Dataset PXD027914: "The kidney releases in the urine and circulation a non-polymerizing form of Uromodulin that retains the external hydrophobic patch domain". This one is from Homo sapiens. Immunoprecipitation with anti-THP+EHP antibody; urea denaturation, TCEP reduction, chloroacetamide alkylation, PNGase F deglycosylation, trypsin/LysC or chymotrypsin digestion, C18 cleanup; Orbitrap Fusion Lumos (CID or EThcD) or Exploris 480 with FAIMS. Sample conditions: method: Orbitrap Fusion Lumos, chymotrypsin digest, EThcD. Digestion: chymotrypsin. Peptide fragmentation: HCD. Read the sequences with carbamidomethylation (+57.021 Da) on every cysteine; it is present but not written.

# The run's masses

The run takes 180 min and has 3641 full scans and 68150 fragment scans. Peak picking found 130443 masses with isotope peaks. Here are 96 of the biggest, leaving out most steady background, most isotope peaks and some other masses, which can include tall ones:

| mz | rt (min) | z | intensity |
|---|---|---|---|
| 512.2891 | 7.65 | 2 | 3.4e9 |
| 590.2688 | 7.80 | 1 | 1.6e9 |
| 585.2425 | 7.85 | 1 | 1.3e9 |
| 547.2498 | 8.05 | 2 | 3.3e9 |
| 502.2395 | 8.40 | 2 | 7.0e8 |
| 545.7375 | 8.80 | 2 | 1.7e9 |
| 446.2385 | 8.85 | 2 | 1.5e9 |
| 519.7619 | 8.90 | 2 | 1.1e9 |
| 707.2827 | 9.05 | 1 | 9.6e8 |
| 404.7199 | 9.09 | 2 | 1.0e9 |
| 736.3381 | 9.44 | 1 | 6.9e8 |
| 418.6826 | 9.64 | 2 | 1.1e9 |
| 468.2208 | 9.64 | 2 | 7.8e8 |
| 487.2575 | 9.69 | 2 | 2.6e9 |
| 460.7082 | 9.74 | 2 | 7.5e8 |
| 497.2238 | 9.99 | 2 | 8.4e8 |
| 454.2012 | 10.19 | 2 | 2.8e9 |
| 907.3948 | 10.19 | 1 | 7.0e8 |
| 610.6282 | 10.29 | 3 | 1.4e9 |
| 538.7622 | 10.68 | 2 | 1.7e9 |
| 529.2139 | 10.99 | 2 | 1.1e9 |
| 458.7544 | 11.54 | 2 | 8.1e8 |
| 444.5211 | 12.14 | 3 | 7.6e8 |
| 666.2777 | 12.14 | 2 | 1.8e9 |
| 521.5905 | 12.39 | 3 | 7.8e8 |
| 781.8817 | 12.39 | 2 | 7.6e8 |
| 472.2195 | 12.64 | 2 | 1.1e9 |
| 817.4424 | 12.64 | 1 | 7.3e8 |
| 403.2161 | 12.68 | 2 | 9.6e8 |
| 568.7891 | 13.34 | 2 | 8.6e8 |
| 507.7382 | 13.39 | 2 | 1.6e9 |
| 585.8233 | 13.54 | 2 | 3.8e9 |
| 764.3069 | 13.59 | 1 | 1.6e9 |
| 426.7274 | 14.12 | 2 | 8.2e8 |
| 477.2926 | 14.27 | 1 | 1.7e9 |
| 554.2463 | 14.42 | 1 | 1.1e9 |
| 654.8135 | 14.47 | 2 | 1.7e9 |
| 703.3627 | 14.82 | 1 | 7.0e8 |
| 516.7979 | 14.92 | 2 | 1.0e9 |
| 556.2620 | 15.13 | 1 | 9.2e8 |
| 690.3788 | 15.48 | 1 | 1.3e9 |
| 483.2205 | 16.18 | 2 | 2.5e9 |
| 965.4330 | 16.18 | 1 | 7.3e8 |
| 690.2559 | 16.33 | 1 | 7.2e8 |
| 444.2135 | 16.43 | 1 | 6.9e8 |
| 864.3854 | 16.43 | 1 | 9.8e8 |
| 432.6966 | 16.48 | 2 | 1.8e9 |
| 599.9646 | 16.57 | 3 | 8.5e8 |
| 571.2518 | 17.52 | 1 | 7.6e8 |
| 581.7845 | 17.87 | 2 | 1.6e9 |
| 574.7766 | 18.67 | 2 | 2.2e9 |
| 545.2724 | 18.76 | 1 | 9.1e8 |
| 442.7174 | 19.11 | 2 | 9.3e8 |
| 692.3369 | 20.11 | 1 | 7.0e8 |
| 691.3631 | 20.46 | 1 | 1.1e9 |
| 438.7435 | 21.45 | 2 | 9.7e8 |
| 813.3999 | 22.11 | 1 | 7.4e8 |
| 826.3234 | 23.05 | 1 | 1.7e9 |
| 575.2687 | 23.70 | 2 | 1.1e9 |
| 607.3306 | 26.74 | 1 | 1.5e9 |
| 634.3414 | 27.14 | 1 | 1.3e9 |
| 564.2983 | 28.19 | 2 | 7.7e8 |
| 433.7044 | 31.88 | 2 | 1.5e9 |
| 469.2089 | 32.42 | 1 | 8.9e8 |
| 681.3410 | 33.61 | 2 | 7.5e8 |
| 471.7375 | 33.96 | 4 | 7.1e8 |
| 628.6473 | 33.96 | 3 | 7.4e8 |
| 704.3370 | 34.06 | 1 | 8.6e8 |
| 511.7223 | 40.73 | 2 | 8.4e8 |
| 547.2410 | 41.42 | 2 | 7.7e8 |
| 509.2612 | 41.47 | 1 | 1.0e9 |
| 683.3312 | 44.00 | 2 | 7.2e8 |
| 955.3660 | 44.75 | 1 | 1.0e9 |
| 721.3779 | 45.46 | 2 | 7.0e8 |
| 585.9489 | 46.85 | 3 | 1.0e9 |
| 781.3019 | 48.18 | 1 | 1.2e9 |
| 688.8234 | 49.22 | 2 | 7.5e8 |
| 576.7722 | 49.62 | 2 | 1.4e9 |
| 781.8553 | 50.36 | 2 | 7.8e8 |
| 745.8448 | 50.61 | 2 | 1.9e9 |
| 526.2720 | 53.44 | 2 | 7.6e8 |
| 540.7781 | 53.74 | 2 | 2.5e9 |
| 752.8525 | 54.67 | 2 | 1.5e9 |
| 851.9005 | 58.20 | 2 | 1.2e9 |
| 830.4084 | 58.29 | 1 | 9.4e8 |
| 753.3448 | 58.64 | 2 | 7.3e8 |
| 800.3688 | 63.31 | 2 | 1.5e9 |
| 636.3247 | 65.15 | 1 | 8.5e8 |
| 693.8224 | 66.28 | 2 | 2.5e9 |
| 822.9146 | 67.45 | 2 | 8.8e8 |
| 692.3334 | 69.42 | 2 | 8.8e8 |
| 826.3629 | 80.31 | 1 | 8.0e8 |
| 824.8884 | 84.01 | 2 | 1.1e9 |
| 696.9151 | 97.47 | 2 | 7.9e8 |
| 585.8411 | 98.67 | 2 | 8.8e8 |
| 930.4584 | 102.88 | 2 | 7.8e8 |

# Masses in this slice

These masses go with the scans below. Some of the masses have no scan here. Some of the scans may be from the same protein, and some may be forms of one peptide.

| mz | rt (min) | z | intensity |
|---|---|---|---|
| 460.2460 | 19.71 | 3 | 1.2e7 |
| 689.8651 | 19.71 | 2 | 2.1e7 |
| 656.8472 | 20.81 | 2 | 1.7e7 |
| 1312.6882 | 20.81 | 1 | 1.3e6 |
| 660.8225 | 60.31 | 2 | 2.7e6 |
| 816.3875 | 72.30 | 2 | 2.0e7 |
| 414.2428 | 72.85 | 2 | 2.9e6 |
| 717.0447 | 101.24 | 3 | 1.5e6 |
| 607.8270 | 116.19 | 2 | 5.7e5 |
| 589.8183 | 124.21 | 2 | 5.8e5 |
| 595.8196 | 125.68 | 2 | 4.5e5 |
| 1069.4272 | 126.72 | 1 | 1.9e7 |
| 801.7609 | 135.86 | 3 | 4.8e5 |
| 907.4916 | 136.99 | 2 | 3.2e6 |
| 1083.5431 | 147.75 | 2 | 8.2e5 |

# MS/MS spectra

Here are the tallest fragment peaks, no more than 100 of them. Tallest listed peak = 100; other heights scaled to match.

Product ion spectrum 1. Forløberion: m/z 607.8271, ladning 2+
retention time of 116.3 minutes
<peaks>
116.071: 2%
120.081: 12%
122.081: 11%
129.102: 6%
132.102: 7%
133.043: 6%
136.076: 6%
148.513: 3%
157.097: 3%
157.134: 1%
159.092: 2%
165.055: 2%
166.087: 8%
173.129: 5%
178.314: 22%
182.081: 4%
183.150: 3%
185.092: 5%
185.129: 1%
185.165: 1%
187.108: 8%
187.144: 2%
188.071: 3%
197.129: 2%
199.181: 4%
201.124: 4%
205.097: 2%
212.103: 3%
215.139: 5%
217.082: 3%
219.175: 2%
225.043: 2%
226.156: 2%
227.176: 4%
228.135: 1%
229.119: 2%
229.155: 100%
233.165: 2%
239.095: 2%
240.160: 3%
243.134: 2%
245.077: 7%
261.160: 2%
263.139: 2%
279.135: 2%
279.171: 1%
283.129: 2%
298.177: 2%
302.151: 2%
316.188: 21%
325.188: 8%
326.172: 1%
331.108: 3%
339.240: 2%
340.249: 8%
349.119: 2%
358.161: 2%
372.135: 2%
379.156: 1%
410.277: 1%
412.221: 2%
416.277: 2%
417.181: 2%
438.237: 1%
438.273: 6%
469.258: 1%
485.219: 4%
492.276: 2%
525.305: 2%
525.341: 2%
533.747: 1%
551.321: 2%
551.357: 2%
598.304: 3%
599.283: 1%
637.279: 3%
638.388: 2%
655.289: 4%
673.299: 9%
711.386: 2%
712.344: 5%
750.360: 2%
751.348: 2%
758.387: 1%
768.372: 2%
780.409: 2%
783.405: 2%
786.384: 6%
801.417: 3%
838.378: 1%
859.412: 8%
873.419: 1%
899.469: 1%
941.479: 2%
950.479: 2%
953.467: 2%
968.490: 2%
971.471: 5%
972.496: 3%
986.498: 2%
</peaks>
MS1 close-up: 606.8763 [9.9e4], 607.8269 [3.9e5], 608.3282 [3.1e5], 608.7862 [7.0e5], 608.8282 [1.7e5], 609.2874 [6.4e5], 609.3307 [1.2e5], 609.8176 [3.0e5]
Fragment ions:
132.102: y1
229.155: y2
316.188: y3
349.119: b3
673.299: b6
786.384: b7
899.469: b8
986.498: b9
298.177: y3-H2O
331.108: b3-H2O
655.289: b6-H2O
768.372: b7-H2O
968.490: b9-H2O
758.387: a7
325.188: int PNL
372.135: int CPN
438.273: int PNLI
485.219: int CPNL
551.357: int PNLIL
638.388: int PNLILS
133.043: C(cam) immonium
Proposed peptide: STCPNLILSPL [99%]
Source protein: Alpha-2-antiplasmin (SERPINF2, P08697)

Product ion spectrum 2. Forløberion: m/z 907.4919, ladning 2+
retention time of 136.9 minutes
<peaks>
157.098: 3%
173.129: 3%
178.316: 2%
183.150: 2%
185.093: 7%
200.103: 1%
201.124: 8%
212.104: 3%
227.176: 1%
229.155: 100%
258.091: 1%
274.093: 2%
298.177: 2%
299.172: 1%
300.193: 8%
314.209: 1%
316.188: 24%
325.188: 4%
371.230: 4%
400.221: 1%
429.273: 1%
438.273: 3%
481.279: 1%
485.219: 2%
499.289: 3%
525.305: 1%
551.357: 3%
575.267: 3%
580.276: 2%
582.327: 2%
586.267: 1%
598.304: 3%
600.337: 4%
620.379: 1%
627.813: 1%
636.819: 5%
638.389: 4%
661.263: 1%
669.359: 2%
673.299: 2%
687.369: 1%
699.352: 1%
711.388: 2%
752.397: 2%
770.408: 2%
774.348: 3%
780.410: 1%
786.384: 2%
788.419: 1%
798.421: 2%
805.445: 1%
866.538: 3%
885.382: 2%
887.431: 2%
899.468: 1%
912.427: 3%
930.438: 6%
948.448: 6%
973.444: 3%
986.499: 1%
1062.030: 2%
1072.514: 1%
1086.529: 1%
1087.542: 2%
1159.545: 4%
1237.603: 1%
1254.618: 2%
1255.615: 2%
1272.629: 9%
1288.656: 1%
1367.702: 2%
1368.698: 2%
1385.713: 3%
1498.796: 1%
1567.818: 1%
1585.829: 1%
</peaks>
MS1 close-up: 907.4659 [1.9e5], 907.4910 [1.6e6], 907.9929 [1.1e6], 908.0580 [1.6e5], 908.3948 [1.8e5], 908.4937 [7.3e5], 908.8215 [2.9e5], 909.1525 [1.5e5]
Against scan 1, this peptide measures about 599.33 Da heavier. The peaks in common include that scan's y2 and y3. Moved by the same mass: that scan's b3 to 948.448 (b9 here), b6 to 1272.629 (b12 here), b7 to 1385.713 (b13 here), b8 to 1498.796 (b14 here), b9 to 1585.829 (b15 here).
Fragment ions:
229.155: y2
316.188: y3
429.273: y4
866.538: y8
201.124: b2
300.193: b3
371.230: b4
499.289: b5
600.337: b6
687.369: b7
788.419: b8
948.448: b9
1159.545: b11
1272.629: b12
1385.713: b13
1498.796: b14
1585.829: b15
298.177: y3-H2O
481.279: b5-H2O
582.327: b6-H2O
669.359: b7-H2O
770.408: b8-H2O
930.438: b9-H2O
1254.618: b12-H2O
1367.702: b13-H2O
1368.698: b13-NH3
1567.818: b15-H2O
173.129: a2
157.098: int SP-CO
185.093: int SP
200.103: int AQ
212.104: int PN
227.176: int LI
258.091: int CP
299.172: int VAQ
314.209: int ILS
325.188: int PNL
400.221: int VAQT
438.273: int PNLI
485.219: int CPNL
551.357: int PNLIL
638.389: int PNLILS
1255.615: b12-H2O M+1
Proposed peptide: SLVAQTSTCPNLILSPL [99%]
Source protein: Alpha-2-antiplasmin (SERPINF2, P08697)

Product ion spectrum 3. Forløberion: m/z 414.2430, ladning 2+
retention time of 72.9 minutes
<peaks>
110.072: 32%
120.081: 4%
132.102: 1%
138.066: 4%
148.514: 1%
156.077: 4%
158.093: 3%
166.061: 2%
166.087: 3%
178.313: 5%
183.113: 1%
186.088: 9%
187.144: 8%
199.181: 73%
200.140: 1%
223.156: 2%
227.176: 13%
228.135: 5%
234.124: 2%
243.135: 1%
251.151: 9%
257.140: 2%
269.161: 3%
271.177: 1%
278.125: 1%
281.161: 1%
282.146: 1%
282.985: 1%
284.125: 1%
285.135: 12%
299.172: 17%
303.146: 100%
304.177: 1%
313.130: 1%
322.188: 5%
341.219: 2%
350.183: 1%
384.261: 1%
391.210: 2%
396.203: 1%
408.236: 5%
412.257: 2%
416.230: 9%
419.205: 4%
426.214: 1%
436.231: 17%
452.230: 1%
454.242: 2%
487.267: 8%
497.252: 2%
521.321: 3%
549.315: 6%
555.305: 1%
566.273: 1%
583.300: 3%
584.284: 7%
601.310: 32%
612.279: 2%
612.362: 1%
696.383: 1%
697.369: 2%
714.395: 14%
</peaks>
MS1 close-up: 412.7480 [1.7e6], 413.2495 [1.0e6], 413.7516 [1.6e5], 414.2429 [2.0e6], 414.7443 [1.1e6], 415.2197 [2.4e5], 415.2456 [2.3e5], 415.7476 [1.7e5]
Fragment ions:
166.087: y1
303.146: y2
416.230: y3
487.267: y4
601.310: y5
714.395: y6
227.176: b2
341.219: b3
412.257: b4
285.135: y2-H2O
584.284: y5-NH3
697.369: y6-NH3
199.181: a2
384.261: a4
158.093: int NA-CO
186.088: int NA
200.140: int LN-CO
223.156: int IH-CO
228.135: int LN
251.151: int IH
299.172: int LNA
322.188: int AIH
436.231: int NAIH
110.072: H immonium
120.081: F immonium
Proposed peptide: LLNAIHF [98%]
Source protein: Alpha-2-antiplasmin (SERPINF2, P08697)

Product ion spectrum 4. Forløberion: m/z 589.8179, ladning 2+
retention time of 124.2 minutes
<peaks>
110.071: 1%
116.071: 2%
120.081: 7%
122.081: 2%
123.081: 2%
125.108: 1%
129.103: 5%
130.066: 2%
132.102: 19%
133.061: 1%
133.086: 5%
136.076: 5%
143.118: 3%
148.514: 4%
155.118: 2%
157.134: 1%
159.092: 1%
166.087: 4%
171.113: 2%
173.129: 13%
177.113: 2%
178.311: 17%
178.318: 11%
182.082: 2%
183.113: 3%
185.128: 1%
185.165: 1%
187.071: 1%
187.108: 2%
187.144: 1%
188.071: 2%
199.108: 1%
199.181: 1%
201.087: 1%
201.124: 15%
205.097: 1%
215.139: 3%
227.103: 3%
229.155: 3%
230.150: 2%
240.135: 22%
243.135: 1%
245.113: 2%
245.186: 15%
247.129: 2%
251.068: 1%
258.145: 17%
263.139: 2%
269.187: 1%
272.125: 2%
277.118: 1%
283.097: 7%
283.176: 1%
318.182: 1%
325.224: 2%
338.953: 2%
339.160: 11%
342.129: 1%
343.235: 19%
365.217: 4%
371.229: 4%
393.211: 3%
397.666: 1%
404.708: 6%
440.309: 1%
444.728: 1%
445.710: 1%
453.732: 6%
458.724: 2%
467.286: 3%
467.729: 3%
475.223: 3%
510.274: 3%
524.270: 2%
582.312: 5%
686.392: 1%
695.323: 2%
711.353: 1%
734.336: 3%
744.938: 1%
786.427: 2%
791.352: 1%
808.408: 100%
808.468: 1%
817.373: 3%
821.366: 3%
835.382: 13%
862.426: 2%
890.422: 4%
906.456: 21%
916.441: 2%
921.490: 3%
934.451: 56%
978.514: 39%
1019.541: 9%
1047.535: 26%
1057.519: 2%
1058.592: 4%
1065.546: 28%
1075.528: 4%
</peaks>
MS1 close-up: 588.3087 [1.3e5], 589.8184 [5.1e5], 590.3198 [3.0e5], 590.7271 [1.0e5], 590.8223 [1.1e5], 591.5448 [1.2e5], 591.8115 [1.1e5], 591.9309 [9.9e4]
Fragment ions:
132.102: y1
245.186: y2
582.312: y5
711.353: y6
808.408: y7
921.490: y8
978.514: y9
1065.546: y10
201.124: b2
258.145: b3
371.229: b4
734.336: b7
835.382: b8
934.451: b9
1047.535: b10
183.113: b2-H2O
240.135: b3-H2O
817.373: b8-H2O
916.441: b9-H2O
173.129: a2
230.150: a3
343.235: a4
906.456: a9
1019.541: a10
143.118: int GL-CO
171.113: int GL
199.108: int PE-CO
227.103: int PE
Proposed peptide: LSGLPEDTVLL plus a sodium ion in place of a proton (+21.982 Da), site not determined [90%]
Source protein: Alpha-2-antiplasmin (SERPINF2, P08697)

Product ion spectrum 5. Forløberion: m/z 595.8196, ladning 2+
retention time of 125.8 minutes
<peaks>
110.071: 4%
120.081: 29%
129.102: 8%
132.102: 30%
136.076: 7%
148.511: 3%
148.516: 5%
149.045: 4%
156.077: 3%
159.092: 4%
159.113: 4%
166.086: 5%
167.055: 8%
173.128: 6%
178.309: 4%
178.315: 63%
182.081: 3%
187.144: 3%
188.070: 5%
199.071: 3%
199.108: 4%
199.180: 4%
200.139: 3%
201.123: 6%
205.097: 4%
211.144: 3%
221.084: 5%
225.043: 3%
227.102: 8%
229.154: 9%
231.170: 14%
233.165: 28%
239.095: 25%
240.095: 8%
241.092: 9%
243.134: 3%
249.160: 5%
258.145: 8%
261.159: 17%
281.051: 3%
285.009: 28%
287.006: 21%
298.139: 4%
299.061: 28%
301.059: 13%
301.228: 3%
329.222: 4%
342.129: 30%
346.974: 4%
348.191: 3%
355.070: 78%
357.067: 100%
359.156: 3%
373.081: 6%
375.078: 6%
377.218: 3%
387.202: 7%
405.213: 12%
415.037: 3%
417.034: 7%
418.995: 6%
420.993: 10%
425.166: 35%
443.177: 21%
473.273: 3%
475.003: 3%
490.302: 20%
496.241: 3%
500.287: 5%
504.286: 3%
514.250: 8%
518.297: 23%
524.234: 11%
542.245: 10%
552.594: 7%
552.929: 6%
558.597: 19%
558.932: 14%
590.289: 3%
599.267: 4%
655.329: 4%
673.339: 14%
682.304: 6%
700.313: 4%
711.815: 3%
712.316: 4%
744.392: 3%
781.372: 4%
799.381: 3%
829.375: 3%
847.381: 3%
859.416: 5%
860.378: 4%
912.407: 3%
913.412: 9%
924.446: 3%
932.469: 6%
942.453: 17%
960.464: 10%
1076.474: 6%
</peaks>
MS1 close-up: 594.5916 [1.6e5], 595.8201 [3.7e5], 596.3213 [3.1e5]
Fragment ions:
132.102: y1
231.170: y2
673.339: y6
261.159: b2
348.191: b3
405.213: b4
518.297: b5
744.392: b7
859.416: b8
960.464: b9
655.329: y6-H2O
387.202: b4-H2O
500.287: b5-H2O
942.453: b9-H2O
233.165: a2
377.218: a4
490.302: a5
932.469: a9
258.145: int LSG
342.129: int PED
443.177: int PEDT
542.245: int PEDTV
120.081: F immonium
Proposed peptide: FLSGLPEDTVL [99%]
Source protein: Alpha-2-antiplasmin (SERPINF2, P08697)

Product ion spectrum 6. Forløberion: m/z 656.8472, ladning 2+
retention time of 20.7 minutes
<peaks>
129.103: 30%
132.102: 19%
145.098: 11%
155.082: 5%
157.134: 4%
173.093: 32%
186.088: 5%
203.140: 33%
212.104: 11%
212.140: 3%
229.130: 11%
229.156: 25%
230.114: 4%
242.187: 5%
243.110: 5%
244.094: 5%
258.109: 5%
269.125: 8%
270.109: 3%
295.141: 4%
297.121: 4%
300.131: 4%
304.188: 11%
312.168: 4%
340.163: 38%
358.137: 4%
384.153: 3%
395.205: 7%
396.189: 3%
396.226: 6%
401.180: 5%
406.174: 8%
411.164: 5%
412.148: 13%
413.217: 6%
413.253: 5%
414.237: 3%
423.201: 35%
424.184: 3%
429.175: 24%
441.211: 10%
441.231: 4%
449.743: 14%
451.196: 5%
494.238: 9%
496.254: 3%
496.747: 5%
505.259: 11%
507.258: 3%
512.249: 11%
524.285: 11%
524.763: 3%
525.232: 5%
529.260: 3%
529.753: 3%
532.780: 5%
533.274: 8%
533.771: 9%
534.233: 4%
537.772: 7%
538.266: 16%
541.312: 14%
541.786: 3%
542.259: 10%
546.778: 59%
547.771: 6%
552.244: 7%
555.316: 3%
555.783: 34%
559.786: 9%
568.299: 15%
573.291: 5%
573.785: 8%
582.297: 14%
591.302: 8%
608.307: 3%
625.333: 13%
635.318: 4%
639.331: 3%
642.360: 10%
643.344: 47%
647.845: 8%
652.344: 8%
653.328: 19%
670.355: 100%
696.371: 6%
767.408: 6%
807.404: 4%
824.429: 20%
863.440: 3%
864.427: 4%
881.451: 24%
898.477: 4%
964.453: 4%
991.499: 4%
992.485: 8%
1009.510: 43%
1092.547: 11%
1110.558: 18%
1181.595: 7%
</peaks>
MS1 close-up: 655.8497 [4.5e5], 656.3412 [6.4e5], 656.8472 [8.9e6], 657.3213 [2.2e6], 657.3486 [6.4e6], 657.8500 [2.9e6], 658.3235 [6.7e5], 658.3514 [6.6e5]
Fragment ions:
132.102: y1
203.140: y2
304.188: y3
643.344: y7
242.187: b2
413.253: b4
541.312: b5
670.355: b6
767.408: b7
824.429: b8
881.451: b9
441.231: b9^2
1009.510: b10
505.259: b10^2
1110.558: b11
555.783: b11^2
1181.595: b12
591.302: b12^2
414.237: y4-H2O
529.260: y6-NH3
625.333: y7-H2O
396.226: b4-NH3
524.285: b5-NH3
652.344: b6-H2O
653.328: b6-NH3
807.404: b8-NH3
863.440: b9-H2O
864.427: b9-NH3
991.499: b10-H2O
992.485: b10-NH3
496.254: b10-H2O^2
496.747: b10-NH3^2
1092.547: b11-H2O
546.778: b11-H2O^2
582.297: b12-H2O^2
642.360: a6
647.845: p-H2O^2
145.098: int TA-CO
155.082: int PG
173.093: int TA
186.088: int GQ
212.104: int PGG
230.114: int QT
243.110: int NQ
258.109: int QE
300.131: int GNQ
340.163: int PGGQ
413.217: int LGNQ
429.175: int GNQE
441.211: int PGGQT
512.249: int PGGQTA
Proposed peptide: KLGNQEPGGQTAL [99%]
Source protein: Alpha-2-antiplasmin (SERPINF2, P08697)

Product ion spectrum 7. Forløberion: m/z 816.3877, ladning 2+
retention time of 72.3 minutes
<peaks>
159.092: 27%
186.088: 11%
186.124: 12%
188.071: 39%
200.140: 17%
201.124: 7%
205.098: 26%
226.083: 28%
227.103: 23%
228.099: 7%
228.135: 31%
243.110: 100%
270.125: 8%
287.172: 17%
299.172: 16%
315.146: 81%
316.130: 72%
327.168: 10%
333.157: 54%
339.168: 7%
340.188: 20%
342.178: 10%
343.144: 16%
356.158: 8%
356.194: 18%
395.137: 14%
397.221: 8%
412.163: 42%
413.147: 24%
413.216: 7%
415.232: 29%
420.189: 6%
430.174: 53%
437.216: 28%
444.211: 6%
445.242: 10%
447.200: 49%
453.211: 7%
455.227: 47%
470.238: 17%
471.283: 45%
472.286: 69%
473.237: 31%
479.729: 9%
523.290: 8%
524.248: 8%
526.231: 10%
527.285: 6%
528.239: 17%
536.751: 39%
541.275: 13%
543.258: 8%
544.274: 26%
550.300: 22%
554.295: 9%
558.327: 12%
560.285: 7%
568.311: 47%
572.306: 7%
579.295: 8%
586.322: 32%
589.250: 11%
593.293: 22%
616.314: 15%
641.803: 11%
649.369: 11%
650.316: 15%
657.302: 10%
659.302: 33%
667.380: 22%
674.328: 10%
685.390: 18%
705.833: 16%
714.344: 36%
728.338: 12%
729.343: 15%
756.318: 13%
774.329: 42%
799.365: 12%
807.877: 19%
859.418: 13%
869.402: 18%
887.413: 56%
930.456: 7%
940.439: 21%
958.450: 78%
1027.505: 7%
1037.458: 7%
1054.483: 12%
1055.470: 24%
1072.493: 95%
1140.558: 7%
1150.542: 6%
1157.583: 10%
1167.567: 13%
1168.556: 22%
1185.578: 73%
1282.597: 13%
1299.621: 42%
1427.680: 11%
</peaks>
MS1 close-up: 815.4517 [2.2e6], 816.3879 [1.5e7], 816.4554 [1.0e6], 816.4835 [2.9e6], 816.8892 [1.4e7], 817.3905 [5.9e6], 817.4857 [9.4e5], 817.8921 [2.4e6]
Fragment ions:
205.098: y1
333.157: y2
447.200: y3
560.285: y4
674.328: y5
287.172: b3
415.232: b4
544.274: b5
659.302: b6
774.329: b7
887.413: b8
444.211: b8^2
958.450: b9
479.729: b9^2
1072.493: b10
536.751: b10^2
1185.578: b11
593.293: b11^2
1299.621: b12
650.316: b12^2
1427.680: b13
714.344: b13^2
315.146: y2-H2O
316.130: y2-NH3
430.174: y3-NH3
543.258: y4-NH3
657.302: y5-NH3
728.338: y6-NH3
397.221: b4-H2O
756.318: b7-H2O
869.402: b8-H2O
940.439: b9-H2O
1054.483: b10-H2O
1055.470: b10-NH3
528.239: b10-NH3^2
1167.567: b11-H2O
1168.556: b11-NH3
1282.597: b12-NH3
641.803: b12-NH3^2
705.833: b13-NH3^2
859.418: a8
930.456: a9
1157.583: a11
807.877: p-NH3^2
186.088: int AN
186.124: int GK
200.140: int NI-CO
228.135: int NI
243.110: int NQ
299.172: int LAN
342.178: int NIN
356.194: int INQ
413.216: int ANIN
470.238: int NINQ
159.092: W immonium
Proposed peptide: TGKQEDDLANINQW [99%]
Source protein: Alpha-2-antiplasmin (SERPINF2, P08697)

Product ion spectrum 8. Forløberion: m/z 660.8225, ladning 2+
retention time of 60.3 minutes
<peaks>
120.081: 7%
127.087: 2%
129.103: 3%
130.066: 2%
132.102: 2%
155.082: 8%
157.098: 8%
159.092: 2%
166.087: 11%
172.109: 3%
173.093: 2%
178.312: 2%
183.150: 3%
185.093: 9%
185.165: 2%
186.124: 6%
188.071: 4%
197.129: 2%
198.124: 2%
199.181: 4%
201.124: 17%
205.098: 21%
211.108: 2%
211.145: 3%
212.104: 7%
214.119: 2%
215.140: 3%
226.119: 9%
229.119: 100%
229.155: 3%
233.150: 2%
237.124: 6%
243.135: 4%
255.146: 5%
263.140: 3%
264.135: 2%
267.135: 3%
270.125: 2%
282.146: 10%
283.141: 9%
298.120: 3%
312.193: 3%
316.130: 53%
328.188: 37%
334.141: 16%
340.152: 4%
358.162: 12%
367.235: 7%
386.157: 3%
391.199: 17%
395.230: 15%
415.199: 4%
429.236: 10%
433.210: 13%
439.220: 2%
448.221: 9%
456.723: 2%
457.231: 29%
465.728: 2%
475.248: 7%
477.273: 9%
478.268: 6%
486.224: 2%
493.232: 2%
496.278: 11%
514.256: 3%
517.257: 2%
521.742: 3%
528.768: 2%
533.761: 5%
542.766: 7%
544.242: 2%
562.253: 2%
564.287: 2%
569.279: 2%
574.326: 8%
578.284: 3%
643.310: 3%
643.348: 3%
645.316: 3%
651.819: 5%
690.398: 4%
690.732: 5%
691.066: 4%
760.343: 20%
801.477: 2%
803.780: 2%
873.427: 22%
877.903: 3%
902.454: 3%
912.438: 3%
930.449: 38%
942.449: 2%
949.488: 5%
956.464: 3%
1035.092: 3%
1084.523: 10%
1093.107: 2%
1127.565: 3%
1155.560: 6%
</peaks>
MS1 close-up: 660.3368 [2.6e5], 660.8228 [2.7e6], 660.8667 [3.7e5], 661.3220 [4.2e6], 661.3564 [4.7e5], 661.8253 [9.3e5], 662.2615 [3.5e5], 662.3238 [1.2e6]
Fragment ions:
166.087: y1
237.124: y2
391.199: y4
448.221: y5
517.257: b4
645.316: b5
760.343: b6
873.427: b7
930.449: b8
465.728: b8^2
514.256: b9^2
1084.523: b10
542.766: b10^2
1155.560: b11
578.284: b11^2
912.438: b8-H2O
456.723: b8-H2O^2
533.761: b10-H2O^2
569.279: b11-H2O^2
902.454: a8
1127.565: a11
651.819: p-H2O^2
212.104: int GPG
226.119: int PGA
283.141: int GPGA
120.081: F immonium
Proposed peptide: SRLCQDLGPGAF [99%]
Source protein: Alpha-2-antiplasmin (SERPINF2, P08697)

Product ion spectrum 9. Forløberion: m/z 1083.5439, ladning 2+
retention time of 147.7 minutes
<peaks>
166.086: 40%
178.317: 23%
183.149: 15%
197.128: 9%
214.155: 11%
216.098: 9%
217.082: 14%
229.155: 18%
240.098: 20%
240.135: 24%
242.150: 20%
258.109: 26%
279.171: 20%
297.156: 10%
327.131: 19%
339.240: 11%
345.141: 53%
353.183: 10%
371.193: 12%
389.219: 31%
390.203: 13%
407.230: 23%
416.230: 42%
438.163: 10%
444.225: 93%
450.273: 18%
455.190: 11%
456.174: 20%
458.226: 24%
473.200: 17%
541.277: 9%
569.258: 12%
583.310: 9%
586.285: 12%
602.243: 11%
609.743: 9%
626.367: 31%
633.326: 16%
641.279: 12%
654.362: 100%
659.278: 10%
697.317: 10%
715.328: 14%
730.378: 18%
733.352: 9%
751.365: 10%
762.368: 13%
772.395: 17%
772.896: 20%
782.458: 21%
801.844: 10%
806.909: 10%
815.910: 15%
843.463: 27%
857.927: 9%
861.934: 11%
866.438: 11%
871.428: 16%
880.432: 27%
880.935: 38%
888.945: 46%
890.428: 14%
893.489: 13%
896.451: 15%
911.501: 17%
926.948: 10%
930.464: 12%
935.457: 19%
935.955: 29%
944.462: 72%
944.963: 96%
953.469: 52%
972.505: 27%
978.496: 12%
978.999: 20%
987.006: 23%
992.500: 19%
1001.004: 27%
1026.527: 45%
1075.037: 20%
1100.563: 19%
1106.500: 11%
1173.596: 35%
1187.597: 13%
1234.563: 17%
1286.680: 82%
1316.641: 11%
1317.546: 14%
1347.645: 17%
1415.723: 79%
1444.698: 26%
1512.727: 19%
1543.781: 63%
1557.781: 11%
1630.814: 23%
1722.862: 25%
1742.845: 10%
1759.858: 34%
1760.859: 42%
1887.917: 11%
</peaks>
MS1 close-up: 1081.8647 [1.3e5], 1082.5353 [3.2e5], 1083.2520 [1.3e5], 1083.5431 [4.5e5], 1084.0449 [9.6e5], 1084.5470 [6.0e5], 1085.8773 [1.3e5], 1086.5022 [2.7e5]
Fragment ions:
166.086: y1
279.171: y2
407.230: y3
751.365: y6
1512.727: y12
1722.862: y14
861.934: y14^2
240.135: b2
297.156: b3
444.225: b4
541.277: b5
654.362: b6
782.458: b7
911.501: b8
1026.527: b9
1173.596: b10
1286.680: b11
1415.723: b12
1543.781: b13
772.395: b13^2
1630.814: b14
815.910: b14^2
1759.858: b15
880.432: b15^2
1887.917: b16
944.462: b16^2
1001.004: b17^2
389.219: y3-H2O
390.203: y3-NH3
733.352: y6-H2O
926.948: y15-NH3^2
893.489: b8-H2O
806.909: b14-H2O^2
1742.845: b15-NH3
871.428: b15-H2O^2
935.955: b16-NH3^2
416.230: a4
626.367: a6
1075.037: p-NH3^2
214.155: int QL-CO
216.098: int QS
217.082: int SE
240.098: int EQ-H2O
242.150: int QL
258.109: int EQ
327.131: int EQS-H2O
339.240: int PIK
345.141: int EQS
353.183: int LEQ-H2O
371.193: int LEQ
458.226: int LEQS
473.200: int QSEQ
583.310: int PIKED
730.378: int PIKEDF
772.896: b13^2 M+1
880.935: b15^2 M+1
944.963: b16^2 M+1
1760.859: b15 M+1
Proposed peptide: [Gln->pyro-Glu]-QKGFPIKEDFLEQSEQLF [99%]
Source protein: Alpha-2-antiplasmin (SERPINF2, P08697)

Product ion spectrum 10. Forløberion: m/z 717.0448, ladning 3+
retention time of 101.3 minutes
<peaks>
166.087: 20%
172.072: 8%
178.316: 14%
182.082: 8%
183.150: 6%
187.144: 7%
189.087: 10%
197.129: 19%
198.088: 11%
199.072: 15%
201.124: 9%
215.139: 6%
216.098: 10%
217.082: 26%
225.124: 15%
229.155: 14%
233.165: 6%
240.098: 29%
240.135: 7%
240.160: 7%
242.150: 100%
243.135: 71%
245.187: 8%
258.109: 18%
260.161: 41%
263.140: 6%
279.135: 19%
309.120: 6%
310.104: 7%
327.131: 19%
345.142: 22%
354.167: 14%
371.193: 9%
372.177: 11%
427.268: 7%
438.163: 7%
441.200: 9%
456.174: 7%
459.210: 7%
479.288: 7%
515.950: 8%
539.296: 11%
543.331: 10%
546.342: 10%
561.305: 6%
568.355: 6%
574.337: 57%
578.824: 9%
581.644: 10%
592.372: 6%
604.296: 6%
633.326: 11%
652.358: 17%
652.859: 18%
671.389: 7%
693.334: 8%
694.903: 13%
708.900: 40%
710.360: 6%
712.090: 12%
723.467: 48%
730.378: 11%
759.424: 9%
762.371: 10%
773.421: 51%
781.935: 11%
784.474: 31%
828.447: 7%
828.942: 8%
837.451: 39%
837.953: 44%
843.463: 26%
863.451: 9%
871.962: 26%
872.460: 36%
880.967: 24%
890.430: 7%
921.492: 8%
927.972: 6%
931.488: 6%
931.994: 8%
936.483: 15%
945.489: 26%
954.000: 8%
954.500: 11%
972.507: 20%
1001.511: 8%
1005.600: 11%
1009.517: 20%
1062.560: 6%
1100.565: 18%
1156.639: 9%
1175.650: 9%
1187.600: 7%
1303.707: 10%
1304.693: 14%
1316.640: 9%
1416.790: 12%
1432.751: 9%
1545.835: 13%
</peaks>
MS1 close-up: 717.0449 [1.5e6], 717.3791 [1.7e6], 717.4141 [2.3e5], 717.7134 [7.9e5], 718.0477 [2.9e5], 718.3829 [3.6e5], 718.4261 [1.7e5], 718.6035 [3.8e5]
Fragment ions:
260.161: y2
604.296: y5
954.500: y16^2
242.150: b2
427.268: b4
574.337: b5
671.389: b6
784.474: b7
1156.639: b10
578.824: b10^2
1303.707: b11
652.358: b11^2
1416.790: b12
708.900: b12^2
1545.835: b13
773.421: b13^2
837.451: b14^2
880.967: b15^2
945.489: b16^2
1009.517: b17^2
243.135: y2-NH3
371.193: y3-H2O
372.177: y3-NH3
459.210: y4-NH3
225.124: b2-NH3
828.447: b14-H2O^2
828.942: b14-NH3^2
871.962: b15-H2O^2
872.460: b15-NH3^2
936.483: b16-H2O^2
546.342: a5
189.087: int SE-CO
198.088: int QS-H2O
199.072: int SE-H2O
216.098: int QS
217.082: int SE
240.098: int EQ-H2O
258.109: int EQ
327.131: int EQS-H2O
345.142: int EQS
730.378: int PIKEDF
652.859: b11^2 M+1
837.953: b14^2 M+1
Proposed peptide: LQKGFPIKEDFLEQSEQL [99%]
Source protein: Alpha-2-antiplasmin (SERPINF2, P08697)

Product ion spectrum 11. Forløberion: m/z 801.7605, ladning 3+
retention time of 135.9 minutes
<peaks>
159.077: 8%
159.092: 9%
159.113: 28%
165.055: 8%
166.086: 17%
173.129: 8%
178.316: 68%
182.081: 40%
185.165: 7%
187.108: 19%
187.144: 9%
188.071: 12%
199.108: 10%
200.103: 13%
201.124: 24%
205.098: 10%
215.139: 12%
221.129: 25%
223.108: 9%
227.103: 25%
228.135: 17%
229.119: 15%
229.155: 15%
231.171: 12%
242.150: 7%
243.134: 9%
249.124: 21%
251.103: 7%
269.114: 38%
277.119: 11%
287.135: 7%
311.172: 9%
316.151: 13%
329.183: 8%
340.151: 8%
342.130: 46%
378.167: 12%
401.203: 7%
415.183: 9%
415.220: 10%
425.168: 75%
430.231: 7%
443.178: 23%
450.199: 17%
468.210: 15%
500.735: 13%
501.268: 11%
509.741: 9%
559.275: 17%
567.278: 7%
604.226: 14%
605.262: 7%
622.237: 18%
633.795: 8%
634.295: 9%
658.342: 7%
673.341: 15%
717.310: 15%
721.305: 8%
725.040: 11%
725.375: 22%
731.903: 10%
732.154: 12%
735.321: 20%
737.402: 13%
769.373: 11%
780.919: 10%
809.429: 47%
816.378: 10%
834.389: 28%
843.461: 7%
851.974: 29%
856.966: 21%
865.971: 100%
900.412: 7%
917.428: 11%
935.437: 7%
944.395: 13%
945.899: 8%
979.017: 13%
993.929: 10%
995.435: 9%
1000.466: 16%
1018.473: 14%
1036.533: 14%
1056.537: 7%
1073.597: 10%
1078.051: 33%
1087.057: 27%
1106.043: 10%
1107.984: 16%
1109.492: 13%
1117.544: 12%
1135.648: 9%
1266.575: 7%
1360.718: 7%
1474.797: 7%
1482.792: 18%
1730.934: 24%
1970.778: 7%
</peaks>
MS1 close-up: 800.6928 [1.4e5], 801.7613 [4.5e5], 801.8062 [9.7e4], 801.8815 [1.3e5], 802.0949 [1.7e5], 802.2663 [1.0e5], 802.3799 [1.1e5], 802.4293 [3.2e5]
Against scan 5, this peptide measures about 1212.64 Da heavier. Recurring here: scan 5's y2 and y6. Shifted by that mass: that scan's b5 to 1730.934 (b16 here).
Fragment ions:
231.171: y2
673.341: y6
658.342: b6
843.461: b8
1360.718: b12
737.402: b13^2
780.919: b14^2
809.429: b15^2
1730.934: b16
865.971: b16^2
979.017: b18^2
1036.533: b19^2
1087.057: b20^2
856.966: b16-H2O^2
1078.051: b20-H2O^2
311.172: int KEA-H2O
316.151: int DTV
329.183: int KEA
342.130: int PED
430.231: int KEAT
443.178: int PEDT
Proposed peptide: VKEATEGKIQEFLSGLPEDTVL [90%]
Source protein: Alpha-2-antiplasmin (SERPINF2, P08697)

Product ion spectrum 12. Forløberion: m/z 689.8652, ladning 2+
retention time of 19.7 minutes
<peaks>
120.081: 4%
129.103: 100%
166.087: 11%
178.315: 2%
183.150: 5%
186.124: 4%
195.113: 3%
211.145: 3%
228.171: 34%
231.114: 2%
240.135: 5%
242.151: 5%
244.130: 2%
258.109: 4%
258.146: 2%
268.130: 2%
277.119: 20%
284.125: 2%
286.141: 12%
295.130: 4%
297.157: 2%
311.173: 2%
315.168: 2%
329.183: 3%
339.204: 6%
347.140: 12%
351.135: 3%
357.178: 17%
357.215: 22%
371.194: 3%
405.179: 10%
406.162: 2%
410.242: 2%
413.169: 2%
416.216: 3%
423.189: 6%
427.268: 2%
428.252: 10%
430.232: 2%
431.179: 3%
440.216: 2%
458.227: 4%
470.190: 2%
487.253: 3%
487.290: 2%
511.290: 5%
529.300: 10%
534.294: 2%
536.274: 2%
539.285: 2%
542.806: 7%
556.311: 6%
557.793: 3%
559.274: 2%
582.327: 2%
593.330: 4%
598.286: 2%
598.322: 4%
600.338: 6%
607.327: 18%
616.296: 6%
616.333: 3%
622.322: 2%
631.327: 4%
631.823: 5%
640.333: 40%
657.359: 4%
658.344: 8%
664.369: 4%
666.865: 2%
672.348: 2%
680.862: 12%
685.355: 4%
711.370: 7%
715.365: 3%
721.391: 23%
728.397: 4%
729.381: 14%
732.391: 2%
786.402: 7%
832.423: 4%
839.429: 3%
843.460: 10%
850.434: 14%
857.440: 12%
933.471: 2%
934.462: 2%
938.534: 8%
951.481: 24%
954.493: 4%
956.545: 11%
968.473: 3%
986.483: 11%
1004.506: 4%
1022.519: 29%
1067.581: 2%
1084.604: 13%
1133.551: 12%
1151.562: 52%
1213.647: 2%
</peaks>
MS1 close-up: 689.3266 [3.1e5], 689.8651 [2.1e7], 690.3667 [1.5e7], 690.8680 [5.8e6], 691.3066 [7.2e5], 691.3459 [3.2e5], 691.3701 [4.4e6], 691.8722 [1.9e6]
Fragment ions:
166.087: y1
295.130: y2
423.189: y3
536.274: y4
664.369: y5
721.391: y6
850.434: y7
951.481: y8
1022.519: y9
1151.562: y10
640.333: y11^2
228.171: b2
357.215: b3
428.252: b4
529.300: b5
658.344: b6
715.365: b7
843.460: b8
956.545: b9
1084.604: b10
542.806: b10^2
1213.647: b11
607.327: b11^2
277.119: y2-H2O
405.179: y3-H2O
406.162: y3-NH3
832.423: y7-H2O
933.471: y8-H2O
934.462: y8-NH3
1004.506: y9-H2O
1133.551: y10-H2O
631.327: y11-H2O^2
631.823: y11-NH3^2
211.145: b2-NH3
339.204: b3-H2O
410.242: b4-H2O
511.290: b5-H2O
938.534: b9-H2O
1067.581: b10-NH3
534.294: b10-NH3^2
598.322: b11-H2O^2
680.862: p-H2O^2
186.124: int GK
240.135: int KE-H2O
242.151: int IQ
258.109: int QE
258.146: int KE
297.157: int EGK-H2O
311.173: int KEA-H2O
315.168: int EGK
329.183: int KEA
371.194: int IQE
416.216: int TEGK
427.268: int GKIQ
430.232: int KEAT
431.179: int EATE
120.081: F immonium
Proposed peptide: VKEATEGKIQEF [99%]
Source protein: Alpha-2-antiplasmin (SERPINF2, P08697)

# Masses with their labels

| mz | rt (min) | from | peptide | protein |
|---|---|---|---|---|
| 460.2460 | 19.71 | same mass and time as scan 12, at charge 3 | VKEATEGKIQEF | SERPINF2 |
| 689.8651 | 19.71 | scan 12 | VKEATEGKIQEF | SERPINF2 |
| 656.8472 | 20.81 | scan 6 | KLGNQEPGGQTAL | SERPINF2 |
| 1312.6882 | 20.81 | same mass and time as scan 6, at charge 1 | KLGNQEPGGQTAL | SERPINF2 |
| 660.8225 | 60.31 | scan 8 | SRLCQDLGPGAF | SERPINF2 |
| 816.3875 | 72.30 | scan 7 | TGKQEDDLANINQW | SERPINF2 |
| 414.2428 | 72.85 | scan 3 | LLNAIHF | SERPINF2 |
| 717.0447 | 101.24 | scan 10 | LQKGFPIKEDFLEQSEQL | SERPINF2 |
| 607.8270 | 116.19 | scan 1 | STCPNLILSPL | SERPINF2 |
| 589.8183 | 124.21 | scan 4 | LSGLPEDTVLL and a sodium ion in place of a proton (+21.982 Da), position not fixed by the fragments | SERPINF2 |
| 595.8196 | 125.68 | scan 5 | FLSGLPEDTVL | SERPINF2 |
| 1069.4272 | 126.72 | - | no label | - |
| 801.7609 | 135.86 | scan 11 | VKEATEGKIQEFLSGLPEDTVL | SERPINF2 |
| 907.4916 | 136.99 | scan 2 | SLVAQTSTCPNLILSPL | SERPINF2 |
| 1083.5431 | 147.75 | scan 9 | [Gln->pyro-Glu]-QKGFPIKEDFLEQSEQLF | SERPINF2 |

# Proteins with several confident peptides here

- Scans 1, 2, 3, 4, 5, 6, 7, 8, 9, 10, 11 and 12: 12 peptides of Alpha-2-antiplasmin (SERPINF2, P08697). These scans cover residues 51-63, 95-111, 149-160, 168-186 and 194-237 of its 491 residues.